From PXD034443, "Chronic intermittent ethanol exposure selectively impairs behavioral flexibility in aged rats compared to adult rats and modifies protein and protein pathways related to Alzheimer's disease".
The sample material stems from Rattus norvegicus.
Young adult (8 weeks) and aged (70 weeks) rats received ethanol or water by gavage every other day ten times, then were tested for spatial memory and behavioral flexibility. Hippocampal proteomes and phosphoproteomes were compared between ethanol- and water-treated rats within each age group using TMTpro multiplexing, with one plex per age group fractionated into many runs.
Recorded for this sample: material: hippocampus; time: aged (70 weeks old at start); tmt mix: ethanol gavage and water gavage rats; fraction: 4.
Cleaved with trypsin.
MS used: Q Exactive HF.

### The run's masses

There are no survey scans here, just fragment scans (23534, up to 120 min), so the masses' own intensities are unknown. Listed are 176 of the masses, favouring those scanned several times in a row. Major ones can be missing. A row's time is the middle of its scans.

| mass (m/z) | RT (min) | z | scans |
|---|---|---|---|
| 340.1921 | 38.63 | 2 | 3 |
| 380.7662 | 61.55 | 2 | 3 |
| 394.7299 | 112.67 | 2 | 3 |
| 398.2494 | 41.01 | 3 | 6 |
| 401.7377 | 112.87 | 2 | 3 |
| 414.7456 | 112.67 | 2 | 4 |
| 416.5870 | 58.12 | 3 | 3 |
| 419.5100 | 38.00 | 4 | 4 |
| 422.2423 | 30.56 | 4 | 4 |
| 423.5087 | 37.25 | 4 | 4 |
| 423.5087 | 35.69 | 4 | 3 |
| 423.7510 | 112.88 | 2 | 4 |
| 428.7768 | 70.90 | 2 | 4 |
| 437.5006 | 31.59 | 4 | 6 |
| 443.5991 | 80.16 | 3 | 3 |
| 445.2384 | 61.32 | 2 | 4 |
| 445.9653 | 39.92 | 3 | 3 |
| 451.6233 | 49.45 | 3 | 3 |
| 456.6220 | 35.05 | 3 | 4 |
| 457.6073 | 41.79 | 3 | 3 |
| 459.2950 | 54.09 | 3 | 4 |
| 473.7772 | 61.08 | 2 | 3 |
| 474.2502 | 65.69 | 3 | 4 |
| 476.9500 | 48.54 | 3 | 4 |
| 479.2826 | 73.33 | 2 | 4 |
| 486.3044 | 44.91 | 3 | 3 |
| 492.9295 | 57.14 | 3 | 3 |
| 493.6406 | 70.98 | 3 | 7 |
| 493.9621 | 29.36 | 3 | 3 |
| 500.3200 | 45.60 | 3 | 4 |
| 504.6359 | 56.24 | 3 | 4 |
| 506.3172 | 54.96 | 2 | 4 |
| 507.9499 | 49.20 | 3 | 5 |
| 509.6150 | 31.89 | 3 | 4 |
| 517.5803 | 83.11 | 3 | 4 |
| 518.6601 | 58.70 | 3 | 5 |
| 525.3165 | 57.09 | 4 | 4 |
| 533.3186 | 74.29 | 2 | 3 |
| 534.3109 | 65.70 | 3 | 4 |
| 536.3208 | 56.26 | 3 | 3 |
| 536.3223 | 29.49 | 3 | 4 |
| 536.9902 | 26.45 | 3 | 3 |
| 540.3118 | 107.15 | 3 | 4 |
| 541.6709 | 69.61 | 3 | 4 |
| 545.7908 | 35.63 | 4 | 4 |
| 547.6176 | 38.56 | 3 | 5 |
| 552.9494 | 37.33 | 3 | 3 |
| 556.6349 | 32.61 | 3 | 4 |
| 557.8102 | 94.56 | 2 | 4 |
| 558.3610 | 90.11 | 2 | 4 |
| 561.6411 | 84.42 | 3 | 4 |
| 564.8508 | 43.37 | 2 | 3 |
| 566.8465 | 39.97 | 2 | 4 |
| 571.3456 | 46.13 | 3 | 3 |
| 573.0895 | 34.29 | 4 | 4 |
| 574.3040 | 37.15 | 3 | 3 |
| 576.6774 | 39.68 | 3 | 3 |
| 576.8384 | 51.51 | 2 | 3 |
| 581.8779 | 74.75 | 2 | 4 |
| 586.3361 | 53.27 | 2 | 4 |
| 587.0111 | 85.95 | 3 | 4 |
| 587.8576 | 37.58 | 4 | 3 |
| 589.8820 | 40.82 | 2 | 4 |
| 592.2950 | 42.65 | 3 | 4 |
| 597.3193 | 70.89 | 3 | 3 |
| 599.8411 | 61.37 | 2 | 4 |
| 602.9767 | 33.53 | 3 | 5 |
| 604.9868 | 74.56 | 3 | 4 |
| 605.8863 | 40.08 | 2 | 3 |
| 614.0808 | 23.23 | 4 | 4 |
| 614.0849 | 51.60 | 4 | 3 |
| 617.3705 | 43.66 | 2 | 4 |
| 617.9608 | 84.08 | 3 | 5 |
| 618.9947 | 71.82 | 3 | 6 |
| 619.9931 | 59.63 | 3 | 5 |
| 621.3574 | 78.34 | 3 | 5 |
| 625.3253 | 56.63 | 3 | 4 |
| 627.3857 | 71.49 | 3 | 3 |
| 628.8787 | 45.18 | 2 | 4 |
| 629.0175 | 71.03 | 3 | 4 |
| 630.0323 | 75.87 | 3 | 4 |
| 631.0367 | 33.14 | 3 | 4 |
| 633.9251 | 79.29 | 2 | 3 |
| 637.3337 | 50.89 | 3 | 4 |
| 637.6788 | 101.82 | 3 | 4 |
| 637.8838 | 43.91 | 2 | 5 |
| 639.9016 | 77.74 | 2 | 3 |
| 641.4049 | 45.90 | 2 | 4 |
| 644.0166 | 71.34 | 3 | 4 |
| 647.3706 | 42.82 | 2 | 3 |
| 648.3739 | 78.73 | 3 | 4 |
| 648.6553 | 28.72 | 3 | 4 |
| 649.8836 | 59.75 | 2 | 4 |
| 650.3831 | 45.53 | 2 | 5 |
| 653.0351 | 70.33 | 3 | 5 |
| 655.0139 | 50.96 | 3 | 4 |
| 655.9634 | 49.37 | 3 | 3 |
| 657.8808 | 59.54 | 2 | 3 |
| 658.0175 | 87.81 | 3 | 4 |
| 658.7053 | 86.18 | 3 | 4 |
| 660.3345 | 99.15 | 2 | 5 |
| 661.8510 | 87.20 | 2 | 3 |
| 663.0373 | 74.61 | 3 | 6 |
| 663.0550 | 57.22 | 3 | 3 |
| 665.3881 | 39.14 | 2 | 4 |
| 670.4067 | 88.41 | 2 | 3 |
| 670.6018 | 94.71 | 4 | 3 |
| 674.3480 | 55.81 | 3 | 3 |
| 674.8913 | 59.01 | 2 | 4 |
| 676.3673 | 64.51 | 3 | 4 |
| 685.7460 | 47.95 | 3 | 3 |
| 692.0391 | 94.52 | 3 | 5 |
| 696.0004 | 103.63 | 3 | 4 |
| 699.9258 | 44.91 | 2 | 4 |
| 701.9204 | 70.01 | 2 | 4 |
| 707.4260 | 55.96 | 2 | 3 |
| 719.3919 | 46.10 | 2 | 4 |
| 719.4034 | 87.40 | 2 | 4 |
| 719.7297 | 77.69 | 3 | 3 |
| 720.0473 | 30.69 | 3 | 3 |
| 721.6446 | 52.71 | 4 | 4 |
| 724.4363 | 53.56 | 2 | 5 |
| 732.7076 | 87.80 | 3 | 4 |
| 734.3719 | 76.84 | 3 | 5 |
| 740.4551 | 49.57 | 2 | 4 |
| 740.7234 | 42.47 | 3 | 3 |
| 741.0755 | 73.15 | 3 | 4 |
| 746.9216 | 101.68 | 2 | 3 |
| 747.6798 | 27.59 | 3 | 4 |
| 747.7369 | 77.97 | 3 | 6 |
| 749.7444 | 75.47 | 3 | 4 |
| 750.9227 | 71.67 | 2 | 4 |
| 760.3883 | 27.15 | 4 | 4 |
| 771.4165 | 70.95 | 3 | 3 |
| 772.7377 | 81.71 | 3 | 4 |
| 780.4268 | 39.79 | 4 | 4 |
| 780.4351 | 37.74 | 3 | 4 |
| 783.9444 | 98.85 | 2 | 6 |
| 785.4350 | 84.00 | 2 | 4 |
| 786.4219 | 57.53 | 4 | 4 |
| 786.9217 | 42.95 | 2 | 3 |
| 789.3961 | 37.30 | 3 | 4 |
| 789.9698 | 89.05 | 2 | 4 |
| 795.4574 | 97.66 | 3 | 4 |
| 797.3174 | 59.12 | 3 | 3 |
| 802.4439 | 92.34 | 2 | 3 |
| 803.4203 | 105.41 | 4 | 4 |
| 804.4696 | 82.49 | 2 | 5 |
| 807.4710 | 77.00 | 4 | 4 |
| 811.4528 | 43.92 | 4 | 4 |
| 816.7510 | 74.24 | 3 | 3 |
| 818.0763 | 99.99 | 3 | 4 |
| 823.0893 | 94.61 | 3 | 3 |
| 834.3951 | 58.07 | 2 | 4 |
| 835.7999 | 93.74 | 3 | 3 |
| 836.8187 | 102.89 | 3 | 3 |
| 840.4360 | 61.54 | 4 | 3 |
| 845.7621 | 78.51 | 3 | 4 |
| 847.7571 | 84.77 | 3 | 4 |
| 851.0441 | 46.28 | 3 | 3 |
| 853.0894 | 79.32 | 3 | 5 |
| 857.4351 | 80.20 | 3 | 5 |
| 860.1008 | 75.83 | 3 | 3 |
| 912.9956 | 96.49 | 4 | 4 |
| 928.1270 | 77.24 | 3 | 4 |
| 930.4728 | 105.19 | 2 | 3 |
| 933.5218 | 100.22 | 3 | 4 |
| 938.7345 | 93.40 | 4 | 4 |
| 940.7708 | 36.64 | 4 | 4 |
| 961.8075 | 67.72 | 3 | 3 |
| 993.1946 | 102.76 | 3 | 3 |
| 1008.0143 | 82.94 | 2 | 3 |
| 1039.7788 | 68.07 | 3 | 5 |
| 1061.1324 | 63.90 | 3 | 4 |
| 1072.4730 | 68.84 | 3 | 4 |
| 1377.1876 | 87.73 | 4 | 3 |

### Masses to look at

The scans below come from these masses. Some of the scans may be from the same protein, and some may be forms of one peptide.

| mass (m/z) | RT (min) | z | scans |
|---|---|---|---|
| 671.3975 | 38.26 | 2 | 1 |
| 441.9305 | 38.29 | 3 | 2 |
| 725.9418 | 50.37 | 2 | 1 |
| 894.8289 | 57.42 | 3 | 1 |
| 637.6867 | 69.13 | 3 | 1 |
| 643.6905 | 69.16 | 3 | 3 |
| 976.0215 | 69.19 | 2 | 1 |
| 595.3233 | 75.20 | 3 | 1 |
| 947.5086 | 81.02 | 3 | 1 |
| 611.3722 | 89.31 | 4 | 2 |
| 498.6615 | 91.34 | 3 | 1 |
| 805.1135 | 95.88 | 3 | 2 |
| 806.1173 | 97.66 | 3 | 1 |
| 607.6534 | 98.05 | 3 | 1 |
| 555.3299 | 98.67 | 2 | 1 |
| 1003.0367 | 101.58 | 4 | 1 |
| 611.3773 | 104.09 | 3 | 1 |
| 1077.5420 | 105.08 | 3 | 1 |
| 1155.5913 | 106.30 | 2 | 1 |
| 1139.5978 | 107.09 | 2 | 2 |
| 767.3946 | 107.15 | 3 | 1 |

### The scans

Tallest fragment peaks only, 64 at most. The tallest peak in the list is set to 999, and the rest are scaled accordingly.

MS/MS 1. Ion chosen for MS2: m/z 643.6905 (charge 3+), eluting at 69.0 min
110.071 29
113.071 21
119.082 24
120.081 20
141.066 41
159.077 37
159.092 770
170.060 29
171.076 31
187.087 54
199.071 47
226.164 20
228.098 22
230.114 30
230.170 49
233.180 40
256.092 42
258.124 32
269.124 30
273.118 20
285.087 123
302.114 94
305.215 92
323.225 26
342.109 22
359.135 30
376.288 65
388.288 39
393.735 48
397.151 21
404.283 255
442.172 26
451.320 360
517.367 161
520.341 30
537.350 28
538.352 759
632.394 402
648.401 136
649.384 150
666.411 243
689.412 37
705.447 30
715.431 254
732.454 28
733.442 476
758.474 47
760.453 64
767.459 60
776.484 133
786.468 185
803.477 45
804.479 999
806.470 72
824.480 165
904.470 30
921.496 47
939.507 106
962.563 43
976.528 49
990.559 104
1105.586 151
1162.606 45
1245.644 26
Shortlist:
#1 (+304.21)-VLDTAWDGTQSK(+304.21) (99%)
Annotation: 141.07 (internal GT-H2O); 159.08 (internal GT); 159.09 (imm W); 226.16 (y1 2+); 230.11 (internal TQ); 258.12 (internal AW); 302.11 (internal WD); 305.22 (whole tag); 359.14 (internal WDG); 376.29 (a1); 404.28 (b1); 451.32 (y1); 517.37 (b2); 520.34 (y2-H2O); 538.35 (y2); 632.39 (b3); 648.40 (y3-H2O); 649.38 (y3-NH3); 666.41 (y3); 705.45 (a4); 715.43 (b4-H2O); 733.44 (b4); 767.46 (y4); 776.48 (a5); 786.47 (b5-H2O); 804.48 (b5); 806.47 (y5-H2O); 824.48 (y5); 921.50 (y6-H2O); 939.51 (y6); 962.56 (a6); 990.56 (b6); 1105.59 (b7); 1162.61 (b8); 1245.64 (b9-H2O)

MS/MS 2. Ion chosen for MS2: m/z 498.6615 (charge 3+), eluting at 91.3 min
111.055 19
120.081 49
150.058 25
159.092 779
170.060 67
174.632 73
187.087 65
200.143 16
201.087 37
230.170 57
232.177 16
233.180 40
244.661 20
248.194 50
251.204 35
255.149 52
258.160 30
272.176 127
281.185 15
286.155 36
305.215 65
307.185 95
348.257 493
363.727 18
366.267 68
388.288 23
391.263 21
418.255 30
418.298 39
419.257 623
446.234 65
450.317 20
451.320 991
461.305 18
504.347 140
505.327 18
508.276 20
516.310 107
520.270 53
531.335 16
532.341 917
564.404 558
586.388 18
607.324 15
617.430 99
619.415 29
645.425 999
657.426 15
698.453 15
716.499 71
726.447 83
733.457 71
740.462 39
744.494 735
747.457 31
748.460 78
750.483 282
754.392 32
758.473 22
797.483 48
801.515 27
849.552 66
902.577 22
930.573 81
Shortlist:
#1 (+304.21)-NLLVWIK(+304.21) (99%)
Annotation: 159.09 (imm W); 258.16 (internal VW-CO); 286.16 (internal VW); 305.22 (whole tag); 391.26 (a1); 419.26 (b1); 451.32 (y1); 504.35 (a2); 532.34 (b2); 564.40 (y2); 617.43 (a3); 645.43 (b3); 716.50 (a4); 733.46 (y3-NH3); 744.49 (b4); 750.48 (y3); 849.55 (y4); 902.58 (a5); 930.57 (b5)

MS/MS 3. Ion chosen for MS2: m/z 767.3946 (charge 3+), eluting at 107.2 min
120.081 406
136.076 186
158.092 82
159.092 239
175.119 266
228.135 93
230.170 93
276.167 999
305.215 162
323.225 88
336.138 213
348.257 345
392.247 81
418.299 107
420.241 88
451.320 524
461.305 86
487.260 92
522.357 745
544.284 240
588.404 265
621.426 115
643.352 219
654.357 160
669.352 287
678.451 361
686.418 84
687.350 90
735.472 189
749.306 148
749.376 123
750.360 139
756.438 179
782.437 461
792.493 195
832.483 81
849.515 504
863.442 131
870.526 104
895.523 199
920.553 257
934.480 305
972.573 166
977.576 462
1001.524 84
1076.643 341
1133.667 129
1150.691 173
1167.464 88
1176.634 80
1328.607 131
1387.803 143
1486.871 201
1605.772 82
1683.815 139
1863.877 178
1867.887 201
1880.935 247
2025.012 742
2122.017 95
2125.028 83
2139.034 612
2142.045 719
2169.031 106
Shortlist:
#1 (+304.21)-DSLNEAWADLLELLDTR + a sodium ion in place of a proton (+21.982 Da) (site open) (40%)
Annotation: 158.09 (y1-NH3); 159.09 (imm W); 175.12 (y1); 276.17 (y2); 305.22 (whole tag); 392.25 (a1); 420.24 (b1); 863.44 (b5); 934.48 (b6); 972.57 (y8); 1328.61 (b9); 1683.82 (b12); 1880.94 (y16); 2025.01 (b15)

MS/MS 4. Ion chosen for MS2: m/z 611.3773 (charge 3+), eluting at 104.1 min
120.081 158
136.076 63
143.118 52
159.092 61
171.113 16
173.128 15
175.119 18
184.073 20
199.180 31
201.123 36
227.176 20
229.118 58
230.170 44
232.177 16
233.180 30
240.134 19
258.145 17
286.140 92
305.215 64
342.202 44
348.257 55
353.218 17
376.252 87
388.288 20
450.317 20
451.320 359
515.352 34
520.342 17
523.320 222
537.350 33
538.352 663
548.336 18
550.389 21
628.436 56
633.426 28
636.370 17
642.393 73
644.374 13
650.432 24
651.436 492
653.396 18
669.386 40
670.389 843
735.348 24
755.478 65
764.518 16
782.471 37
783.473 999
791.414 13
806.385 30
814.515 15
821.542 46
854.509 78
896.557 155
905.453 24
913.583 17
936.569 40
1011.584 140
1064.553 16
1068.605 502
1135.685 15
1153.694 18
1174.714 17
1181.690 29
Shortlist:
#1 (+304.21)-AFFLLDGILSK(+304.21) (99%)
Annotation: 120.08 (imm F); 143.12 (internal GI-CO); 171.11 (internal GI); 173.13 (internal LS-CO); 199.18 (internal LL-CO); 201.12 (internal LS); 227.18 (internal LL); 229.12 (internal LD); 286.14 (internal LDG); 305.22 (whole tag); 342.20 (internal LLD); 348.26 (a1); 376.25 (b1); 451.32 (y1); 520.34 (y2-H2O); 523.32 (b2); 538.35 (y2); 633.43 (y3-H2O); 642.39 (a3); 651.44 (y3); 670.39 (b3); 755.48 (a4); 764.52 (y4); 783.47 (b4); 821.54 (y5); 896.56 (b5); 936.57 (y6); 1011.58 (b6); 1068.61 (b7); 1153.69 (a8); 1181.69 (b8)

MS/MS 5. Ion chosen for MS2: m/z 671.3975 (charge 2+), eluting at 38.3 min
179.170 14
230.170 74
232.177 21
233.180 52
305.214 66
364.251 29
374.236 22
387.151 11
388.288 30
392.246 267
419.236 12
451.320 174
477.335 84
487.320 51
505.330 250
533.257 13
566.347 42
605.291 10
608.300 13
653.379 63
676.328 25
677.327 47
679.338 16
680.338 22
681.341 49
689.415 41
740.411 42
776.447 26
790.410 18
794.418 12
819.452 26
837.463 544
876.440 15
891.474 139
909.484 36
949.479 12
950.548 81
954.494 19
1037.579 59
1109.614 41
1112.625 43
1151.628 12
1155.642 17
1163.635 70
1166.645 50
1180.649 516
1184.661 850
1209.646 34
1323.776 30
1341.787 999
Shortlist:
#1 (+304.21)-SLPSSDK(+304.21) (99%)
Annotation: 305.21 (whole tag); 364.25 (a1); 387.15 (internal PSSD); 392.25 (b1); 419.24 (y5 2+); 451.32 (y1); 477.34 (a2); 487.32 (b2-H2O); 505.33 (b2); 566.35 (y2); 653.38 (y3); 689.42 (b4); 740.41 (y4); 776.45 (b5); 819.45 (y5-H2O); 837.46 (y5); 891.47 (b6); 950.55 (y6); 1341.79 (parent)

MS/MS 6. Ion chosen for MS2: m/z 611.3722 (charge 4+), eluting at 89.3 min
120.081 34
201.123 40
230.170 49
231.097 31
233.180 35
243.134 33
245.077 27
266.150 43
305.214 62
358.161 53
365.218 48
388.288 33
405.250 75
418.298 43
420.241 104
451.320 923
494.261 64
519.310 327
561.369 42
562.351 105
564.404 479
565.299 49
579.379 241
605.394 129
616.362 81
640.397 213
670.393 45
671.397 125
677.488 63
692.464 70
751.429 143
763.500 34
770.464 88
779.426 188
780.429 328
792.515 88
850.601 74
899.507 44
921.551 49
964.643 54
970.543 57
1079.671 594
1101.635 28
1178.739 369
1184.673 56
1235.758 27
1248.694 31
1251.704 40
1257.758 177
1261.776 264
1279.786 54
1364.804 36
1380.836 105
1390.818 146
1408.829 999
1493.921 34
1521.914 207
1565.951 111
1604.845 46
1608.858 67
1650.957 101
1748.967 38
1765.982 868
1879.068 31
Shortlist:
#1 (+304.21)-IK(+304.21)NDVTELEDLIK(+304.21) (99%)
Annotation: 201.12 (internal VT); 231.10 (internal TE); 243.13 (internal EL); 245.08 (internal ED); 305.21 (whole tag); 358.16 (internal LED); 418.30 (b1); 451.32 (y1); 564.40 (y2); 640.40 (b6 2+); 677.49 (y3); 792.52 (y4); 850.60 (b2); 921.55 (y5); 964.64 (b3); 1079.67 (b4); 1178.74 (b5); 1261.78 (b6-H2O); 1279.79 (b6); 1380.84 (a7); 1390.82 (b7-H2O); 1408.83 (b7); 1493.92 (a8); 1521.91 (b8); 1650.96 (b9); 1748.97 (b10-NH3); 1765.98 (b10); 1879.07 (b11)
Further peaks fit a co-eluting peptide: (+304.21)-DVPYPPPLPPAVEAIQK(+304.21) (4+), giving 519.31 (b2); 579.38 (y2); 616.36 (b3); 692.46 (y3); 763.50 (y4); 779.43 (b4)

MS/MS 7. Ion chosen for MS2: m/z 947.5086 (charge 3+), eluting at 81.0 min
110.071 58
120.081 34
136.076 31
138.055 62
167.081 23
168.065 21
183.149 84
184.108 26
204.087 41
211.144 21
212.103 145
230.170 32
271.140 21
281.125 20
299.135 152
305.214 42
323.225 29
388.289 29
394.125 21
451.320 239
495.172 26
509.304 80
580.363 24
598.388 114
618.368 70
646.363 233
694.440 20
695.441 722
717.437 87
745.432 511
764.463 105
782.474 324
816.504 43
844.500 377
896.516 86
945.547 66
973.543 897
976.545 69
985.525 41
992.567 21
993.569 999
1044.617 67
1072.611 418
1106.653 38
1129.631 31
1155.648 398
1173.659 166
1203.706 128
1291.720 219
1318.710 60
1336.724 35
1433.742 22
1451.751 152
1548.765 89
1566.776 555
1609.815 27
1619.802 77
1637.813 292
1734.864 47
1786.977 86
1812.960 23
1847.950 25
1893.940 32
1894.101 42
Shortlist:
#1 (+304.21)-GFHVVEVTYDDAPIPNSPFK(+304.21) (99%)
Annotation: 110.07 (imm H); 120.08 (imm F); 136.08 (imm Y); 183.15 (internal PI-CO); 184.11 (internal PN-CO); 211.14 (internal PI); 212.10 (internal PN); 281.13 (internal PNS-H2O); 299.14 (internal PNS); 305.21 (whole tag); 394.13 (internal YDD); 451.32 (y1); 495.17 (internal TYDD); 509.30 (b2); 598.39 (y2); 618.37 (a3); 646.36 (b3); 695.44 (y3); 717.44 (a4); 745.43 (b4); 764.46 (y4-H2O); 782.47 (y4); 816.50 (a5); 844.50 (b5); 896.52 (y5); 945.55 (a6); 973.54 (b6); 976.55 (y6-NH3); 993.57 (y6); 1044.62 (a7); 1072.61 (b7); 1106.65 (y7); 1155.65 (b8-H2O); 1173.66 (b8); 1203.71 (y8); 1318.71 (b9-H2O); 1336.72 (b9); 1433.74 (b10-H2O); 1451.75 (b10); 1548.77 (b11-H2O); 1566.78 (b11); 1609.82 (a12); 1619.80 (b12-H2O); 1637.81 (b12); 1734.86 (b13); 1847.95 (b14)

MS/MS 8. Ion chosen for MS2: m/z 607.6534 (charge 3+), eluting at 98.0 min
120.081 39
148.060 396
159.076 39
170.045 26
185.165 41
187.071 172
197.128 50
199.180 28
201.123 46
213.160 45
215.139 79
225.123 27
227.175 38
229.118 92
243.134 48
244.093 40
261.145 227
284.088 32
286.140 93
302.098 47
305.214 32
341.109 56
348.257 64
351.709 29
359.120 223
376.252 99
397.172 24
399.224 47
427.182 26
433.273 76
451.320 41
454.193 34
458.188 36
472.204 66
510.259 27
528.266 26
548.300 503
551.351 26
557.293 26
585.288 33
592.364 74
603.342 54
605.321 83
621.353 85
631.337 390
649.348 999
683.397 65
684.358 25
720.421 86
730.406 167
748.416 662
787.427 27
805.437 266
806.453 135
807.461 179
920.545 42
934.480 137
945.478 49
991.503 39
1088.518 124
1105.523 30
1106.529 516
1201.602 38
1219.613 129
Shortlist:
#1 (+304.21)-AGDTVGEGDLLVELE (99%)
Annotation: 148.06 (y1); 159.08 (internal GE-CO); 185.17 (internal LV-CO); 187.07 (internal GE); 199.18 (internal LL-CO); 201.12 (internal TV); 213.16 (internal LV); 227.18 (internal LL); 229.12 (internal DL); 243.13 (y2-H2O); 244.09 (internal GEG); 261.15 (y2); 284.09 (internal EGD-H2O); 286.14 (internal VGE); 302.10 (internal EGD); 305.21 (whole tag); 348.26 (a1); 359.12 (internal GEGD); 376.25 (b1); 399.22 (internal GDLL); 433.27 (b2); 548.30 (b3); 621.35 (a4); 631.34 (b4-H2O); 649.35 (b4); 720.42 (a5); 730.41 (b5-H2O); 748.42 (b5); 787.43 (b6-H2O); 805.44 (b6); 934.48 (b7); 991.50 (b8); 1088.52 (b9-H2O); 1106.53 (b9); 1201.60 (b10-H2O); 1219.61 (b10)

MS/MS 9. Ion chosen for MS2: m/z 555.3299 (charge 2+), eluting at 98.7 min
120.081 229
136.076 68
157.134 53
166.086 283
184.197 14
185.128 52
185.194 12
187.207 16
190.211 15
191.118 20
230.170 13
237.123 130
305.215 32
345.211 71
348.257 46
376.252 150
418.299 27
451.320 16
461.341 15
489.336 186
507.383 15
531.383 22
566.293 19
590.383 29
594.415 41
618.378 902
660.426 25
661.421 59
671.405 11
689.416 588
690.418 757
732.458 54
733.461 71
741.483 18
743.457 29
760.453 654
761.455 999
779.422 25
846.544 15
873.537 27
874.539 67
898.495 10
Shortlist:
#1 (+304.21)-ALEAALAF (99%)
Annotation: 120.08 (imm F); 157.13 (internal AL-CO); 166.09 (y1); 185.13 (internal AL); 237.12 (y2); 305.22 (whole tag); 348.26 (a1); 376.25 (b1); 461.34 (a2); 489.34 (b2); 590.38 (a3); 618.38 (b3); 661.42 (a4); 671.41 (b4-H2O); 689.42 (b4); 732.46 (a5); 760.45 (b5); 873.54 (b6)

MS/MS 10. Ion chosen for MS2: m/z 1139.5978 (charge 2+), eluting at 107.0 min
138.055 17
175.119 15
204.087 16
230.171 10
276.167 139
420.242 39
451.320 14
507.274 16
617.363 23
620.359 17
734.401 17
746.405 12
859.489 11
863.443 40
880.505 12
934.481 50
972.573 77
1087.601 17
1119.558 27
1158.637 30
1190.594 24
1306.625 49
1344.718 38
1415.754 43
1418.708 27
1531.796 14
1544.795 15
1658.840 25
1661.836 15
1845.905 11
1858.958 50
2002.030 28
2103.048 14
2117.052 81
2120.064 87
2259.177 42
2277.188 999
Shortlist:
#1 (+304.21)-DSLNEAWADLLELLDTR (99%)
Annotation: 175.12 (y1); 276.17 (y2); 420.24 (b1); 507.27 (b2); 617.36 (y5); 620.36 (b3); 734.40 (b4); 746.41 (y6); 859.49 (y7); 863.44 (b5); 934.48 (b6); 972.57 (y8); 1087.60 (y9); 1158.64 (y10); 1306.63 (b9); 1344.72 (y11); 1415.75 (y12); 1544.80 (y13); 1658.84 (y14); 1661.84 (b12); 1858.96 (y16)

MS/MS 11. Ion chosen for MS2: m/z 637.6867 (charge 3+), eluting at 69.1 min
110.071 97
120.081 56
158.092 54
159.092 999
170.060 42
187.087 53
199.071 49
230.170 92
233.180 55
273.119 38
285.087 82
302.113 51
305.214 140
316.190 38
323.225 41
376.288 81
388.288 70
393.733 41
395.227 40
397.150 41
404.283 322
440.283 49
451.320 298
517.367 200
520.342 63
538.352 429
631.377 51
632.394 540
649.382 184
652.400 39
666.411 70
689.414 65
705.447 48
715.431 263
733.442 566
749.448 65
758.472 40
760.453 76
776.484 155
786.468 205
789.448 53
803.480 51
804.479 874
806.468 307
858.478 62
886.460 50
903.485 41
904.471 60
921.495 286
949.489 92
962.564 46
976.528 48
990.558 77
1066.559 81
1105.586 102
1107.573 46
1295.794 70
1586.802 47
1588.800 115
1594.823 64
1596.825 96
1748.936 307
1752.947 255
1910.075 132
Compared with scan 1, the neutral mass is about 18.01 Da lighter. Shared peaks include that scan's b3, b4, b5, b6, b7, y1, y2 and y3. Shifted by that mass: that scan's y4 to 749.45, y5 to 806.47, y6 to 921.50.
Shortlist:
#1 (+304.21)-VLDTAWDGT(-18.01)QSK(+304.21) (90%)
Annotation: 159.09 (imm W); 302.11 (internal WD); 305.21 (whole tag); 376.29 (a1); 395.23 (y5-NH3 2+); 404.28 (b1); 451.32 (y1); 517.37 (b2); 520.34 (y2-H2O); 538.35 (y2); 632.39 (b3); 649.38 (y3-NH3); 666.41 (y3); 705.45 (a4); 715.43 (b4-H2O); 733.44 (b4); 749.45 (y4); 776.48 (a5); 786.47 (b5-H2O); 789.45 (y5-NH3); 804.48 (b5); 806.47 (y5); 903.49 (y6-H2O); 904.47 (y6-NH3); 921.50 (y6); 962.56 (a6); 990.56 (b6); 1105.59 (b7); 1107.57 (y7)

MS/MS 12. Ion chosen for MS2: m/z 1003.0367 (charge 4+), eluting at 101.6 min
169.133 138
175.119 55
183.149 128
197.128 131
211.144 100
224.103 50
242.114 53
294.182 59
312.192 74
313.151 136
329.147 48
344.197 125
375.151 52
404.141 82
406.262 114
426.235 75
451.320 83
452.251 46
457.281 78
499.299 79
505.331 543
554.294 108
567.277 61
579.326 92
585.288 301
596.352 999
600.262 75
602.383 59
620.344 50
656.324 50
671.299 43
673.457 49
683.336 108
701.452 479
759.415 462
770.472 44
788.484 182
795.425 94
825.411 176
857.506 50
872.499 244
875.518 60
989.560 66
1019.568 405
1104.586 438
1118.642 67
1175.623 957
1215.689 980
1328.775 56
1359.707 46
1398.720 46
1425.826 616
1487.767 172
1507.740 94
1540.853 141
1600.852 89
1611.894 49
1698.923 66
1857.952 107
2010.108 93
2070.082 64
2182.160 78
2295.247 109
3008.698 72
Shortlist:
#1 (+304.21)-TVPVSSNDAPSGALQEAAPLTSADPLPVFLYPPVQR (99%)
Annotation: 169.13 (internal VP-CO); 175.12 (y1); 183.15 (internal PL-CO); 197.13 (internal VP); 211.14 (internal PL); 224.10 (internal PSG-H2O); 242.11 (internal PSG); 294.18 (internal PPV); 312.19 (internal PLT); 313.15 (internal APSG); 329.15 (internal QEA); 344.20 (internal PVF); 375.15 (internal TSAD); 404.14 (internal SSND); 406.26 (b1); 426.24 (internal PSGAL); 457.28 (internal LPVF); 499.30 (y4); 505.33 (b2); 554.29 (internal PSGALQ); 579.33 (y5-NH3); 585.29 (internal PLTSAD); 596.35 (y5); 600.26 (internal PVSSND); 602.38 (b3); 620.34 (internal PVFLY); 673.46 (a4); 701.45 (b4); 759.42 (y6); 770.47 (b5-H2O); 788.48 (b5); 857.51 (b6-H2O); 872.50 (y7); 875.52 (b6); 989.56 (b7); 1019.57 (y8); 1104.59 (b8); 1118.64 (y9); 1175.62 (b9); 1215.69 (y10); 1328.78 (y11); 1359.71 (b11); 1398.72 (b12-H2O); 1425.83 (y12); 1487.77 (b13); 1540.85 (y13); 1600.85 (b14); 1611.89 (y14); 1698.92 (y15); 1857.95 (b16); 2010.11 (y18)

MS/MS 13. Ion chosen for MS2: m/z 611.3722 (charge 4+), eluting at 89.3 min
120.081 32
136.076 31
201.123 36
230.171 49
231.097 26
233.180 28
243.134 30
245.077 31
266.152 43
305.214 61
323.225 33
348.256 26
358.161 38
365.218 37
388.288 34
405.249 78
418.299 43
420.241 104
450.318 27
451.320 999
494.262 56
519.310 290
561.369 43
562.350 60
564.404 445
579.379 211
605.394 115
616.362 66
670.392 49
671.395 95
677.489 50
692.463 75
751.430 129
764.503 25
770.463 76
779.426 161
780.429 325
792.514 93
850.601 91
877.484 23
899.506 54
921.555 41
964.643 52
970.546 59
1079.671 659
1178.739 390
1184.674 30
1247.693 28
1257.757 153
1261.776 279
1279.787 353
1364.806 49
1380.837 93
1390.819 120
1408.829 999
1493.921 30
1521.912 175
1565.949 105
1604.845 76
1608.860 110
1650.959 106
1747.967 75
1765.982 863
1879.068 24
The same precursor as scan 6 and at about the same time. Recurring here: scan 6's b9, b10, b11, y1, y2, y3, y4 and y5.
Shortlist:
#1 (+304.21)-IK(+304.21)NDVTELEDLIK(+304.21) (99%)
Annotation: 201.12 (internal VT); 231.10 (internal TE); 243.13 (internal EL); 245.08 (internal ED); 305.21 (whole tag); 358.16 (internal LED); 418.30 (b1); 451.32 (y1); 564.40 (y2); 677.49 (y3); 792.51 (y4); 850.60 (b2); 921.56 (y5); 964.64 (b3); 1079.67 (b4); 1178.74 (b5); 1261.78 (b6-H2O); 1279.79 (b6); 1380.84 (a7); 1390.82 (b7-H2O); 1408.83 (b7); 1493.92 (a8); 1521.91 (b8); 1650.96 (b9); 1747.97 (b10-H2O); 1765.98 (b10); 1879.07 (b11)

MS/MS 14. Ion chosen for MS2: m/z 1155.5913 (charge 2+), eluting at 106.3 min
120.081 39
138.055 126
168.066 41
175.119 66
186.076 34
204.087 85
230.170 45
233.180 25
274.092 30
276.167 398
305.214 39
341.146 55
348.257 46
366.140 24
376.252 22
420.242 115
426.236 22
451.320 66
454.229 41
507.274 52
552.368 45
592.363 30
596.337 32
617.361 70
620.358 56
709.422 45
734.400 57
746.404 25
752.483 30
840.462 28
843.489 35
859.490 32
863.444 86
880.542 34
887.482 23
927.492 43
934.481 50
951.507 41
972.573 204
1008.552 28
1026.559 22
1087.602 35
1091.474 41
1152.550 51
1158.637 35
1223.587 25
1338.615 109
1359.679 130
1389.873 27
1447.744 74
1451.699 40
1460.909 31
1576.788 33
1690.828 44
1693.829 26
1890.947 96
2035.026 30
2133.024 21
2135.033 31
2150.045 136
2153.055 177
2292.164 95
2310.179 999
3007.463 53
Compared with scan 10, this peptide measures about 31.99 Da heavier. The peaks in common include that scan's y1, y2, y5, y6, y7, y8, y9 and y10. Shifted by that mass: that scan's b9 to 1338.62, b12 to 1693.83, y12 to 1447.74, y13 to 1576.79, y14 to 1690.83.
Shortlist:
#1 (+304.21)-DSLNEAW(+31.99)ADLLELLDTR (90%)
Annotation: 175.12 (y1); 276.17 (y2); 305.21 (whole tag); 420.24 (b1); 507.27 (b2); 592.36 (a3); 617.36 (y5); 620.36 (b3); 734.40 (b4); 746.40 (y6); 859.49 (y7); 863.44 (b5); 934.48 (b6); 972.57 (y8); 1087.60 (y9); 1152.55 (b7); 1158.64 (y10); 1223.59 (b8); 1338.62 (b9); 1359.68 (y11-NH3); 1447.74 (y12); 1451.70 (b10); 1576.79 (y13); 1690.83 (y14); 1693.83 (b12); 1890.95 (y16); 2035.03 (b15); 2310.18 (parent)

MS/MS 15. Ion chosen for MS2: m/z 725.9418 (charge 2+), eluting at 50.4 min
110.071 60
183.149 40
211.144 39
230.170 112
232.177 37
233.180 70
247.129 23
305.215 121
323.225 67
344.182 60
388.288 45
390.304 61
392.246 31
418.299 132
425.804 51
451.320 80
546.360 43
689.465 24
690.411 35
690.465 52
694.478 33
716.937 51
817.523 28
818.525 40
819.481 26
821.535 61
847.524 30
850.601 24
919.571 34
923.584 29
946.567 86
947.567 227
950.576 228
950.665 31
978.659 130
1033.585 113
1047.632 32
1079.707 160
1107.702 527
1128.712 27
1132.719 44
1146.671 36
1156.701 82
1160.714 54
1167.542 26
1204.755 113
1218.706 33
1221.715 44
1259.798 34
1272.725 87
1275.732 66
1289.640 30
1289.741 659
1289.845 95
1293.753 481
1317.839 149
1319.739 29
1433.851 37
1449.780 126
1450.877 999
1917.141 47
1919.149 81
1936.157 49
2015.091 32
Shortlist:
#1 (+304.21)-IK(+304.21)QEPLD (50%)
#2 (+304.21)-LK(+304.21)QEPLD (50%)
Mass alone cannot separate the I and L versions.
Annotation under the best match: 247.13 (y2); 305.22 (whole tag); 344.18 (y3); 390.30 (a1); 418.30 (b1); 690.41 (internal K(+304.21)QE); 716.94 (parent-H2O 2+); 850.60 (b2); 950.67 (a3); 978.66 (b3); 1033.59 (y6); 1079.71 (a4); 1107.70 (b4); 1204.76 (b5); 1289.85 (a6); 1317.84 (b6); 1450.88 (parent)

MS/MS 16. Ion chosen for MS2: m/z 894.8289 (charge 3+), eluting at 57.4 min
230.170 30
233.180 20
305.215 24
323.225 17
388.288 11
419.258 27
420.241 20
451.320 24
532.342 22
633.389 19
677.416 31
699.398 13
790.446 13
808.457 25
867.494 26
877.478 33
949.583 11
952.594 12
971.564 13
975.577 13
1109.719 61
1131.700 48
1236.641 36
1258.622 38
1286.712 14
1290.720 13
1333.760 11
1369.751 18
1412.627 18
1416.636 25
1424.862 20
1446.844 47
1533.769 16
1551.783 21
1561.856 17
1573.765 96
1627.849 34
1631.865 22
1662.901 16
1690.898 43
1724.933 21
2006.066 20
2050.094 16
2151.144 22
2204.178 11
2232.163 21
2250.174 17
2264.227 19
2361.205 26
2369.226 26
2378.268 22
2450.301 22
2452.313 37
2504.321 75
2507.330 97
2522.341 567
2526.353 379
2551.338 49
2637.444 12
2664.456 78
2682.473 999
Shortlist:
#1 (+304.21)-NLTSSSLNDISDK(+304.21)PEK(+304.21) and a sodium ion in place of a proton (+21.982 Da), position not fixed by the fragments (40%)
Annotation: 305.22 (whole tag); 419.26 (b1); 451.32 (y1); 532.34 (b2); 633.39 (b3); 677.42 (y3); 1109.72 (y4); 1236.64 (b9); 1333.76 (y6); 1446.84 (y7); 1573.77 (b12); 2006.07 (b13); 2050.09 (y13); 2151.14 (y14); 2204.18 (a15); 2232.16 (b15); 2264.23 (y15); 2682.47 (parent)

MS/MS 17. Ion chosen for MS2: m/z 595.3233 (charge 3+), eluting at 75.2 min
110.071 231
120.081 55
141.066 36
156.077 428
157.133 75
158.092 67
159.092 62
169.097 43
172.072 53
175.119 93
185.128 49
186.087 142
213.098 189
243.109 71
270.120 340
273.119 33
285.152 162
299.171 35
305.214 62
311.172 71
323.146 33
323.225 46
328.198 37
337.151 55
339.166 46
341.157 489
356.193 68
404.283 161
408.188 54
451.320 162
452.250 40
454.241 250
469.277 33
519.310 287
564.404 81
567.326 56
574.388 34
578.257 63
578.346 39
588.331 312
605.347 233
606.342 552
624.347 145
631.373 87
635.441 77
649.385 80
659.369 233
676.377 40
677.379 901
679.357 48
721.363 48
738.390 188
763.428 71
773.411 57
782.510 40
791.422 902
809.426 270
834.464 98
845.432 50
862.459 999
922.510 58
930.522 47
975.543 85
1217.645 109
Shortlist:
#1 (+304.21)-VDSANALANGLIAGGH (99%)
Annotation: 110.07 (imm H); 156.08 (y1); 157.13 (internal AL-CO); 158.09 (internal AN-CO); 172.07 (internal NG); 185.13 (internal AL); 186.09 (internal AN); 213.10 (y2); 243.11 (internal ANG); 270.12 (y3); 273.12 (internal SAN); 299.17 (internal NAL); 305.21 (whole tag); 323.15 (y4-H2O); 341.16 (y4); 356.19 (internal LANG); 404.28 (b1); 454.24 (y5); 519.31 (b2); 567.33 (y6); 578.35 (a3); 588.33 (b3-H2O); 606.34 (b3); 624.35 (y7); 649.39 (a4); 659.37 (b4-H2O); 677.38 (b4); 721.36 (y8-NH3); 738.39 (y8); 763.43 (a5); 773.41 (b5-H2O); 791.42 (b5); 809.43 (y9); 834.46 (a6); 845.43 (b6-NH3); 862.46 (b6); 922.51 (y10); 975.54 (b7); 1217.65 (b10)

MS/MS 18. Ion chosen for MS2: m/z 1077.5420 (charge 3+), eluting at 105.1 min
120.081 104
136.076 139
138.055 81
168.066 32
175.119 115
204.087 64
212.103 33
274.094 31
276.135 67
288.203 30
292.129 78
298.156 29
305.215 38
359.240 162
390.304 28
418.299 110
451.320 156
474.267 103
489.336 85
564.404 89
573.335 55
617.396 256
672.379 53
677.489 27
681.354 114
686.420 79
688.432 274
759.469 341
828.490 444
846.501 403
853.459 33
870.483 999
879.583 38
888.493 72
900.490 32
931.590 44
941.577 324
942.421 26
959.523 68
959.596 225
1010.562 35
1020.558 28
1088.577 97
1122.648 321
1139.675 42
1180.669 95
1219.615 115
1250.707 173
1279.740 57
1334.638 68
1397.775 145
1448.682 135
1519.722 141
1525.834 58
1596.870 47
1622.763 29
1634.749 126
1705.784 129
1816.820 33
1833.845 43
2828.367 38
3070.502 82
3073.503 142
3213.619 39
Shortlist:
#1 (+304.21)-LAQAASLYQFQADANDMEAW(+15.99)LVDALR (98%)
Annotation: 120.08 (imm F); 136.08 (imm Y); 175.12 (y1); 276.14 (internal QF); 288.20 (y2); 292.13 (internal YQ); 305.22 (whole tag); 359.24 (y3); 390.30 (a1); 418.30 (b1); 474.27 (y4); 489.34 (b2); 573.34 (y5); 617.40 (b3); 686.42 (y6); 688.43 (b4); 759.47 (b5); 828.49 (b6-H2O); 846.50 (b6); 870.48 (y7-H2O); 888.49 (y7); 941.58 (b7-H2O); 959.52 (y8); 1088.58 (y9); 1122.65 (b8); 1219.62 (y10); 1250.71 (b9); 1334.64 (y11); 1397.78 (b10); 1448.68 (y12); 1519.72 (y13); 1525.83 (b11); 1596.87 (b12); 1634.75 (y14); 1705.78 (y15); 1816.82 (y16-NH3); 1833.85 (y16)

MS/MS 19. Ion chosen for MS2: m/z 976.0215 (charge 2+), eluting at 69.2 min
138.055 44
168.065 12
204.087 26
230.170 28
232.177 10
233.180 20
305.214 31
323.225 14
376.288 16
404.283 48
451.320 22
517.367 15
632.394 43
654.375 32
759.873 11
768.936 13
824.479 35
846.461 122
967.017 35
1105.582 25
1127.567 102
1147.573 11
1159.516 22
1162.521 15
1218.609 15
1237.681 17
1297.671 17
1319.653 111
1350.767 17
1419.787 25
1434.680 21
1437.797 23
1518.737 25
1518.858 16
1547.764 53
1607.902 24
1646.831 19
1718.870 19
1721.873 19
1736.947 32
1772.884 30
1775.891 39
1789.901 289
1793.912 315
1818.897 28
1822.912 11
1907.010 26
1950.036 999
Against scan 1, the neutral mass is about 21.98 Da heavier. Shared peaks include scan 1's b1, b2, b3, y1 and y5. Moved by the same mass: scan 1's b7 to 1127.57.
Shortlist:
#1 (+304.21)-VLDTAWDGTQSK(+304.21) with a sodium ion in place of a proton (+21.982 Da); the site is not settled (90%)
Annotation: 305.21 (whole tag); 376.29 (a1); 404.28 (b1); 451.32 (y1); 517.37 (b2); 632.39 (b3); 824.48 (y5); 967.02 (parent-H2O 2+); 1127.57 (b7); 1147.57 (y7); 1218.61 (y8); 1319.65 (y9); 1434.68 (y10); 1547.76 (y11)

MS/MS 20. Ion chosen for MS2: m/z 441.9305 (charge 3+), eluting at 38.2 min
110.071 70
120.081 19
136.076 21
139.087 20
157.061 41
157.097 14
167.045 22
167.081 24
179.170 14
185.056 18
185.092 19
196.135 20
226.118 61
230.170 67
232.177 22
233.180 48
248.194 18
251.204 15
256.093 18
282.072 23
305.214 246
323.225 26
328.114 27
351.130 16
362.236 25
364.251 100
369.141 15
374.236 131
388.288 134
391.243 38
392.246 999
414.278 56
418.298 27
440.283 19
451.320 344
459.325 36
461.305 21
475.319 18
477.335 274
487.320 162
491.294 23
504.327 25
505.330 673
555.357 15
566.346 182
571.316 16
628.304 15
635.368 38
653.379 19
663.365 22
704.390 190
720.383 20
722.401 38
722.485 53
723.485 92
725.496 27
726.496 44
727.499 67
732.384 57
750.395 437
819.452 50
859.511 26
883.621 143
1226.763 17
Compared with scan 5, this peptide measures about 18.01 Da lighter. The peaks in common include that scan's b1, b2, y1, y2 and y3. Moved by the same mass: scan 5's y4 to 722.40, y5 to 819.45.
Shortlist:
#1 (+304.21)-SLPS(-18.01)SDK(+304.21) (80%)
#2 (+304.21)-SLPSS(-18.01)DK(+304.21) (10%)
The site of the modification is ambiguous.
Annotation under the best match: 139.09 (internal PS(-18.01)-CO); 157.06 (internal S(-18.01)S); 167.08 (internal PS(-18.01)); 305.21 (whole tag); 364.25 (a1); 369.14 (internal PS(-18.01)SD); 392.25 (b1); 451.32 (y1); 477.34 (a2); 487.32 (b2-H2O); 505.33 (b2); 566.35 (y2); 635.37 (y3-H2O); 653.38 (y3); 704.39 (y4-H2O); 722.40 (y4); 819.45 (y5)

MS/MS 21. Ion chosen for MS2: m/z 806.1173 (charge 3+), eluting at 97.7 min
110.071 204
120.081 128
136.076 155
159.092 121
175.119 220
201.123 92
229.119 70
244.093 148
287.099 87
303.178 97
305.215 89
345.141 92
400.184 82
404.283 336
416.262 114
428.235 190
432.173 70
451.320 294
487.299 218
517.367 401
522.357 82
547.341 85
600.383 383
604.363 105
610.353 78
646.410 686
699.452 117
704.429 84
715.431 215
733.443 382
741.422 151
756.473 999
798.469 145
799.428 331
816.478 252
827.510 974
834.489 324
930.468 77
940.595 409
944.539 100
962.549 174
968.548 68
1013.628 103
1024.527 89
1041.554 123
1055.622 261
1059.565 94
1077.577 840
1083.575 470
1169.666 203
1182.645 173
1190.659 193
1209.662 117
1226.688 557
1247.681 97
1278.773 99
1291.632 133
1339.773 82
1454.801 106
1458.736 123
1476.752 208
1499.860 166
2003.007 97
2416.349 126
Shortlist:
#1 (+304.21)-VIESTQDLGNDLAGVLALQR (99%)
Annotation: 175.12 (y1); 201.12 (internal DL-CO); 229.12 (internal DL); 244.09 (internal QD); 287.10 (internal GND); 303.18 (y2); 305.22 (whole tag); 345.14 (internal TQD); 400.18 (internal DLGN); 404.28 (b1); 416.26 (y3); 432.17 (internal STQD); 487.30 (y4); 517.37 (b2); 600.38 (y5); 646.41 (b3); 699.45 (y6); 715.43 (b4-H2O); 733.44 (b4); 756.47 (y7); 816.48 (b5-H2O); 827.51 (y8); 834.49 (b5); 940.60 (y9); 944.54 (b6-H2O); 962.55 (b6); 1055.62 (y10); 1059.57 (b7-H2O); 1077.58 (b7); 1169.67 (y11); 1190.66 (b8); 1209.66 (y12-NH3); 1226.69 (y12); 1247.68 (b9); 1339.77 (y13); 1454.80 (y14); 1458.74 (b11-H2O); 1476.75 (b11); 2416.35 (parent)

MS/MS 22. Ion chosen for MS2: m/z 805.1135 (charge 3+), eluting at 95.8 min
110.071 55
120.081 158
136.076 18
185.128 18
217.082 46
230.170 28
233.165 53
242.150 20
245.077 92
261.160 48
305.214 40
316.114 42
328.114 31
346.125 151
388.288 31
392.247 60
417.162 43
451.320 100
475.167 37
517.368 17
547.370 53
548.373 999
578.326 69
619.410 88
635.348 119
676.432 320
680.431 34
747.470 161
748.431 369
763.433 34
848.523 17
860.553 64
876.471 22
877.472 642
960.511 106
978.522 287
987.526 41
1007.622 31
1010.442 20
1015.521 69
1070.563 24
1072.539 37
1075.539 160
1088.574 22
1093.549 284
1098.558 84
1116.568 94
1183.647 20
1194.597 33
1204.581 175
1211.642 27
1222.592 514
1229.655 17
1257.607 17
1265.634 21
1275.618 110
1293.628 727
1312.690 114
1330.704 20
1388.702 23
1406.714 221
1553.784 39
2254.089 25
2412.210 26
Shortlist:
#1 (+304.21)-SWGLETDEALFLAGAPK(+304.21) (99%)
Annotation: 120.08 (imm F); 185.13 (internal AL); 217.08 (internal TD); 233.17 (internal LF-CO); 242.15 (internal LAG); 245.08 (internal DE); 261.16 (internal LF); 305.21 (whole tag); 316.11 (internal DEA); 328.11 (internal ETD-H2O); 346.13 (internal ETD); 392.25 (b1); 417.16 (internal TDEA); 451.32 (y1); 475.17 (internal ETDE); 548.37 (y2); 578.33 (b2); 619.41 (y3); 635.35 (b3); 676.43 (y4); 747.47 (y5); 748.43 (b4); 860.55 (y6); 877.47 (b5); 960.51 (b6-H2O); 978.52 (b6); 1007.62 (y7); 1075.54 (b7-H2O); 1093.55 (b7); 1194.60 (a8); 1204.58 (b8-H2O); 1222.59 (b8); 1265.63 (a9); 1275.62 (b9-H2O); 1293.63 (b9); 1388.70 (b10-H2O); 1406.71 (b10); 1553.78 (b11)

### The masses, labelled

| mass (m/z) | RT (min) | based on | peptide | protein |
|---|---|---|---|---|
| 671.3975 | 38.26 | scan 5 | (+304.21)-SLPSSDK(+304.21) | Slc4a4 |
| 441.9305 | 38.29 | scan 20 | (+304.21)-SLPS(-18.01)SDK(+304.21) (site uncertain) | Slc4a4 |
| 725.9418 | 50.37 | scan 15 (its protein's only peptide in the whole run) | (+304.21)-IK(+304.21)QEPLD (I or L uncertain) | Kctd1 (rests on one peptide) |
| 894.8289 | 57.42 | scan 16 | (+304.21)-NLTSSSLNDISDK(+304.21)PEK(+304.21) plus a sodium ion in place of a proton (+21.982 Da), site not determined (only a guess) | Slc4a4, if the peptide is right |
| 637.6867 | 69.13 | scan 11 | (+304.21)-VLDTAWDGT(-18.01)QSK(+304.21) | Sptbn2 |
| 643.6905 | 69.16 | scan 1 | (+304.21)-VLDTAWDGTQSK(+304.21) | Sptbn2 |
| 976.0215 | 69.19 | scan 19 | (+304.21)-VLDTAWDGTQSK(+304.21) plus a sodium ion in place of a proton (+21.982 Da), site not determined | Sptbn2 |
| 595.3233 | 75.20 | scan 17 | (+304.21)-VDSANALANGLIAGGH | Sptbn2 |
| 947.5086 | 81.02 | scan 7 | (+304.21)-GFHVVEVTYDDAPIPNSPFK(+304.21) | Flnb |
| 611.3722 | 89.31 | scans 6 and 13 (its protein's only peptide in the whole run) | (+304.21)-IK(+304.21)NDVTELEDLIK(+304.21) | Sfr1 (rests on one peptide) |
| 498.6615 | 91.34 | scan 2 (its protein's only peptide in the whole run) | (+304.21)-NLLVWIK(+304.21) | Urm1 (rests on one peptide) |
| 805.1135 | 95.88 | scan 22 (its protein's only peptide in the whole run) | (+304.21)-SWGLETDEALFLAGAPK(+304.21) | Nt5c1a (rests on one peptide) |
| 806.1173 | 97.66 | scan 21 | (+304.21)-VIESTQDLGNDLAGVLALQR | Sptbn2 |
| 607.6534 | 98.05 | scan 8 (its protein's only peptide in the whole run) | (+304.21)-AGDTVGEGDLLVELE | Pcca (rests on one peptide) |
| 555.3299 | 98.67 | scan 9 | (+304.21)-ALEAALAF | Sptbn2 |
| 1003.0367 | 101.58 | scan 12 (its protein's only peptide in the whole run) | (+304.21)-TVPVSSNDAPSGALQEAAPLTSADPLPVFLYPPVQR | Pogz (rests on one peptide) |
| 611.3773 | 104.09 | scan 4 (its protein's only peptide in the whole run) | (+304.21)-AFFLLDGILSK(+304.21) | Met (rests on one peptide) |
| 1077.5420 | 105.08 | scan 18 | (+304.21)-LAQAASLYQFQADANDMEAW(+15.99)LVDALR | Sptbn2 |
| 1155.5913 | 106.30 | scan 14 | (+304.21)-DSLNEAW(+31.99)ADLLELLDTR | Sptbn2 |
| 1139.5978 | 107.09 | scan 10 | (+304.21)-DSLNEAWADLLELLDTR | Sptbn2 |
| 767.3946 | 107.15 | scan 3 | (+304.21)-DSLNEAWADLLELLDTR with a sodium ion in place of a proton (+21.982 Da); the site is not settled (only a guess) | Sptbn2, if the peptide is right |

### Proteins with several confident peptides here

- Scans 1, 9, 10, 11, 14, 17, 18, 19 and 21: 6 peptides of Spectrin beta chain, non-erythrocytic 2 (Sptbn2, Q9QWN8). These scans cover residues 743-768, 847-854, 980-999, 1751-1766, 1777-1793 and 2118-2129 of its 2388 residues. Scan 3 may belong here too.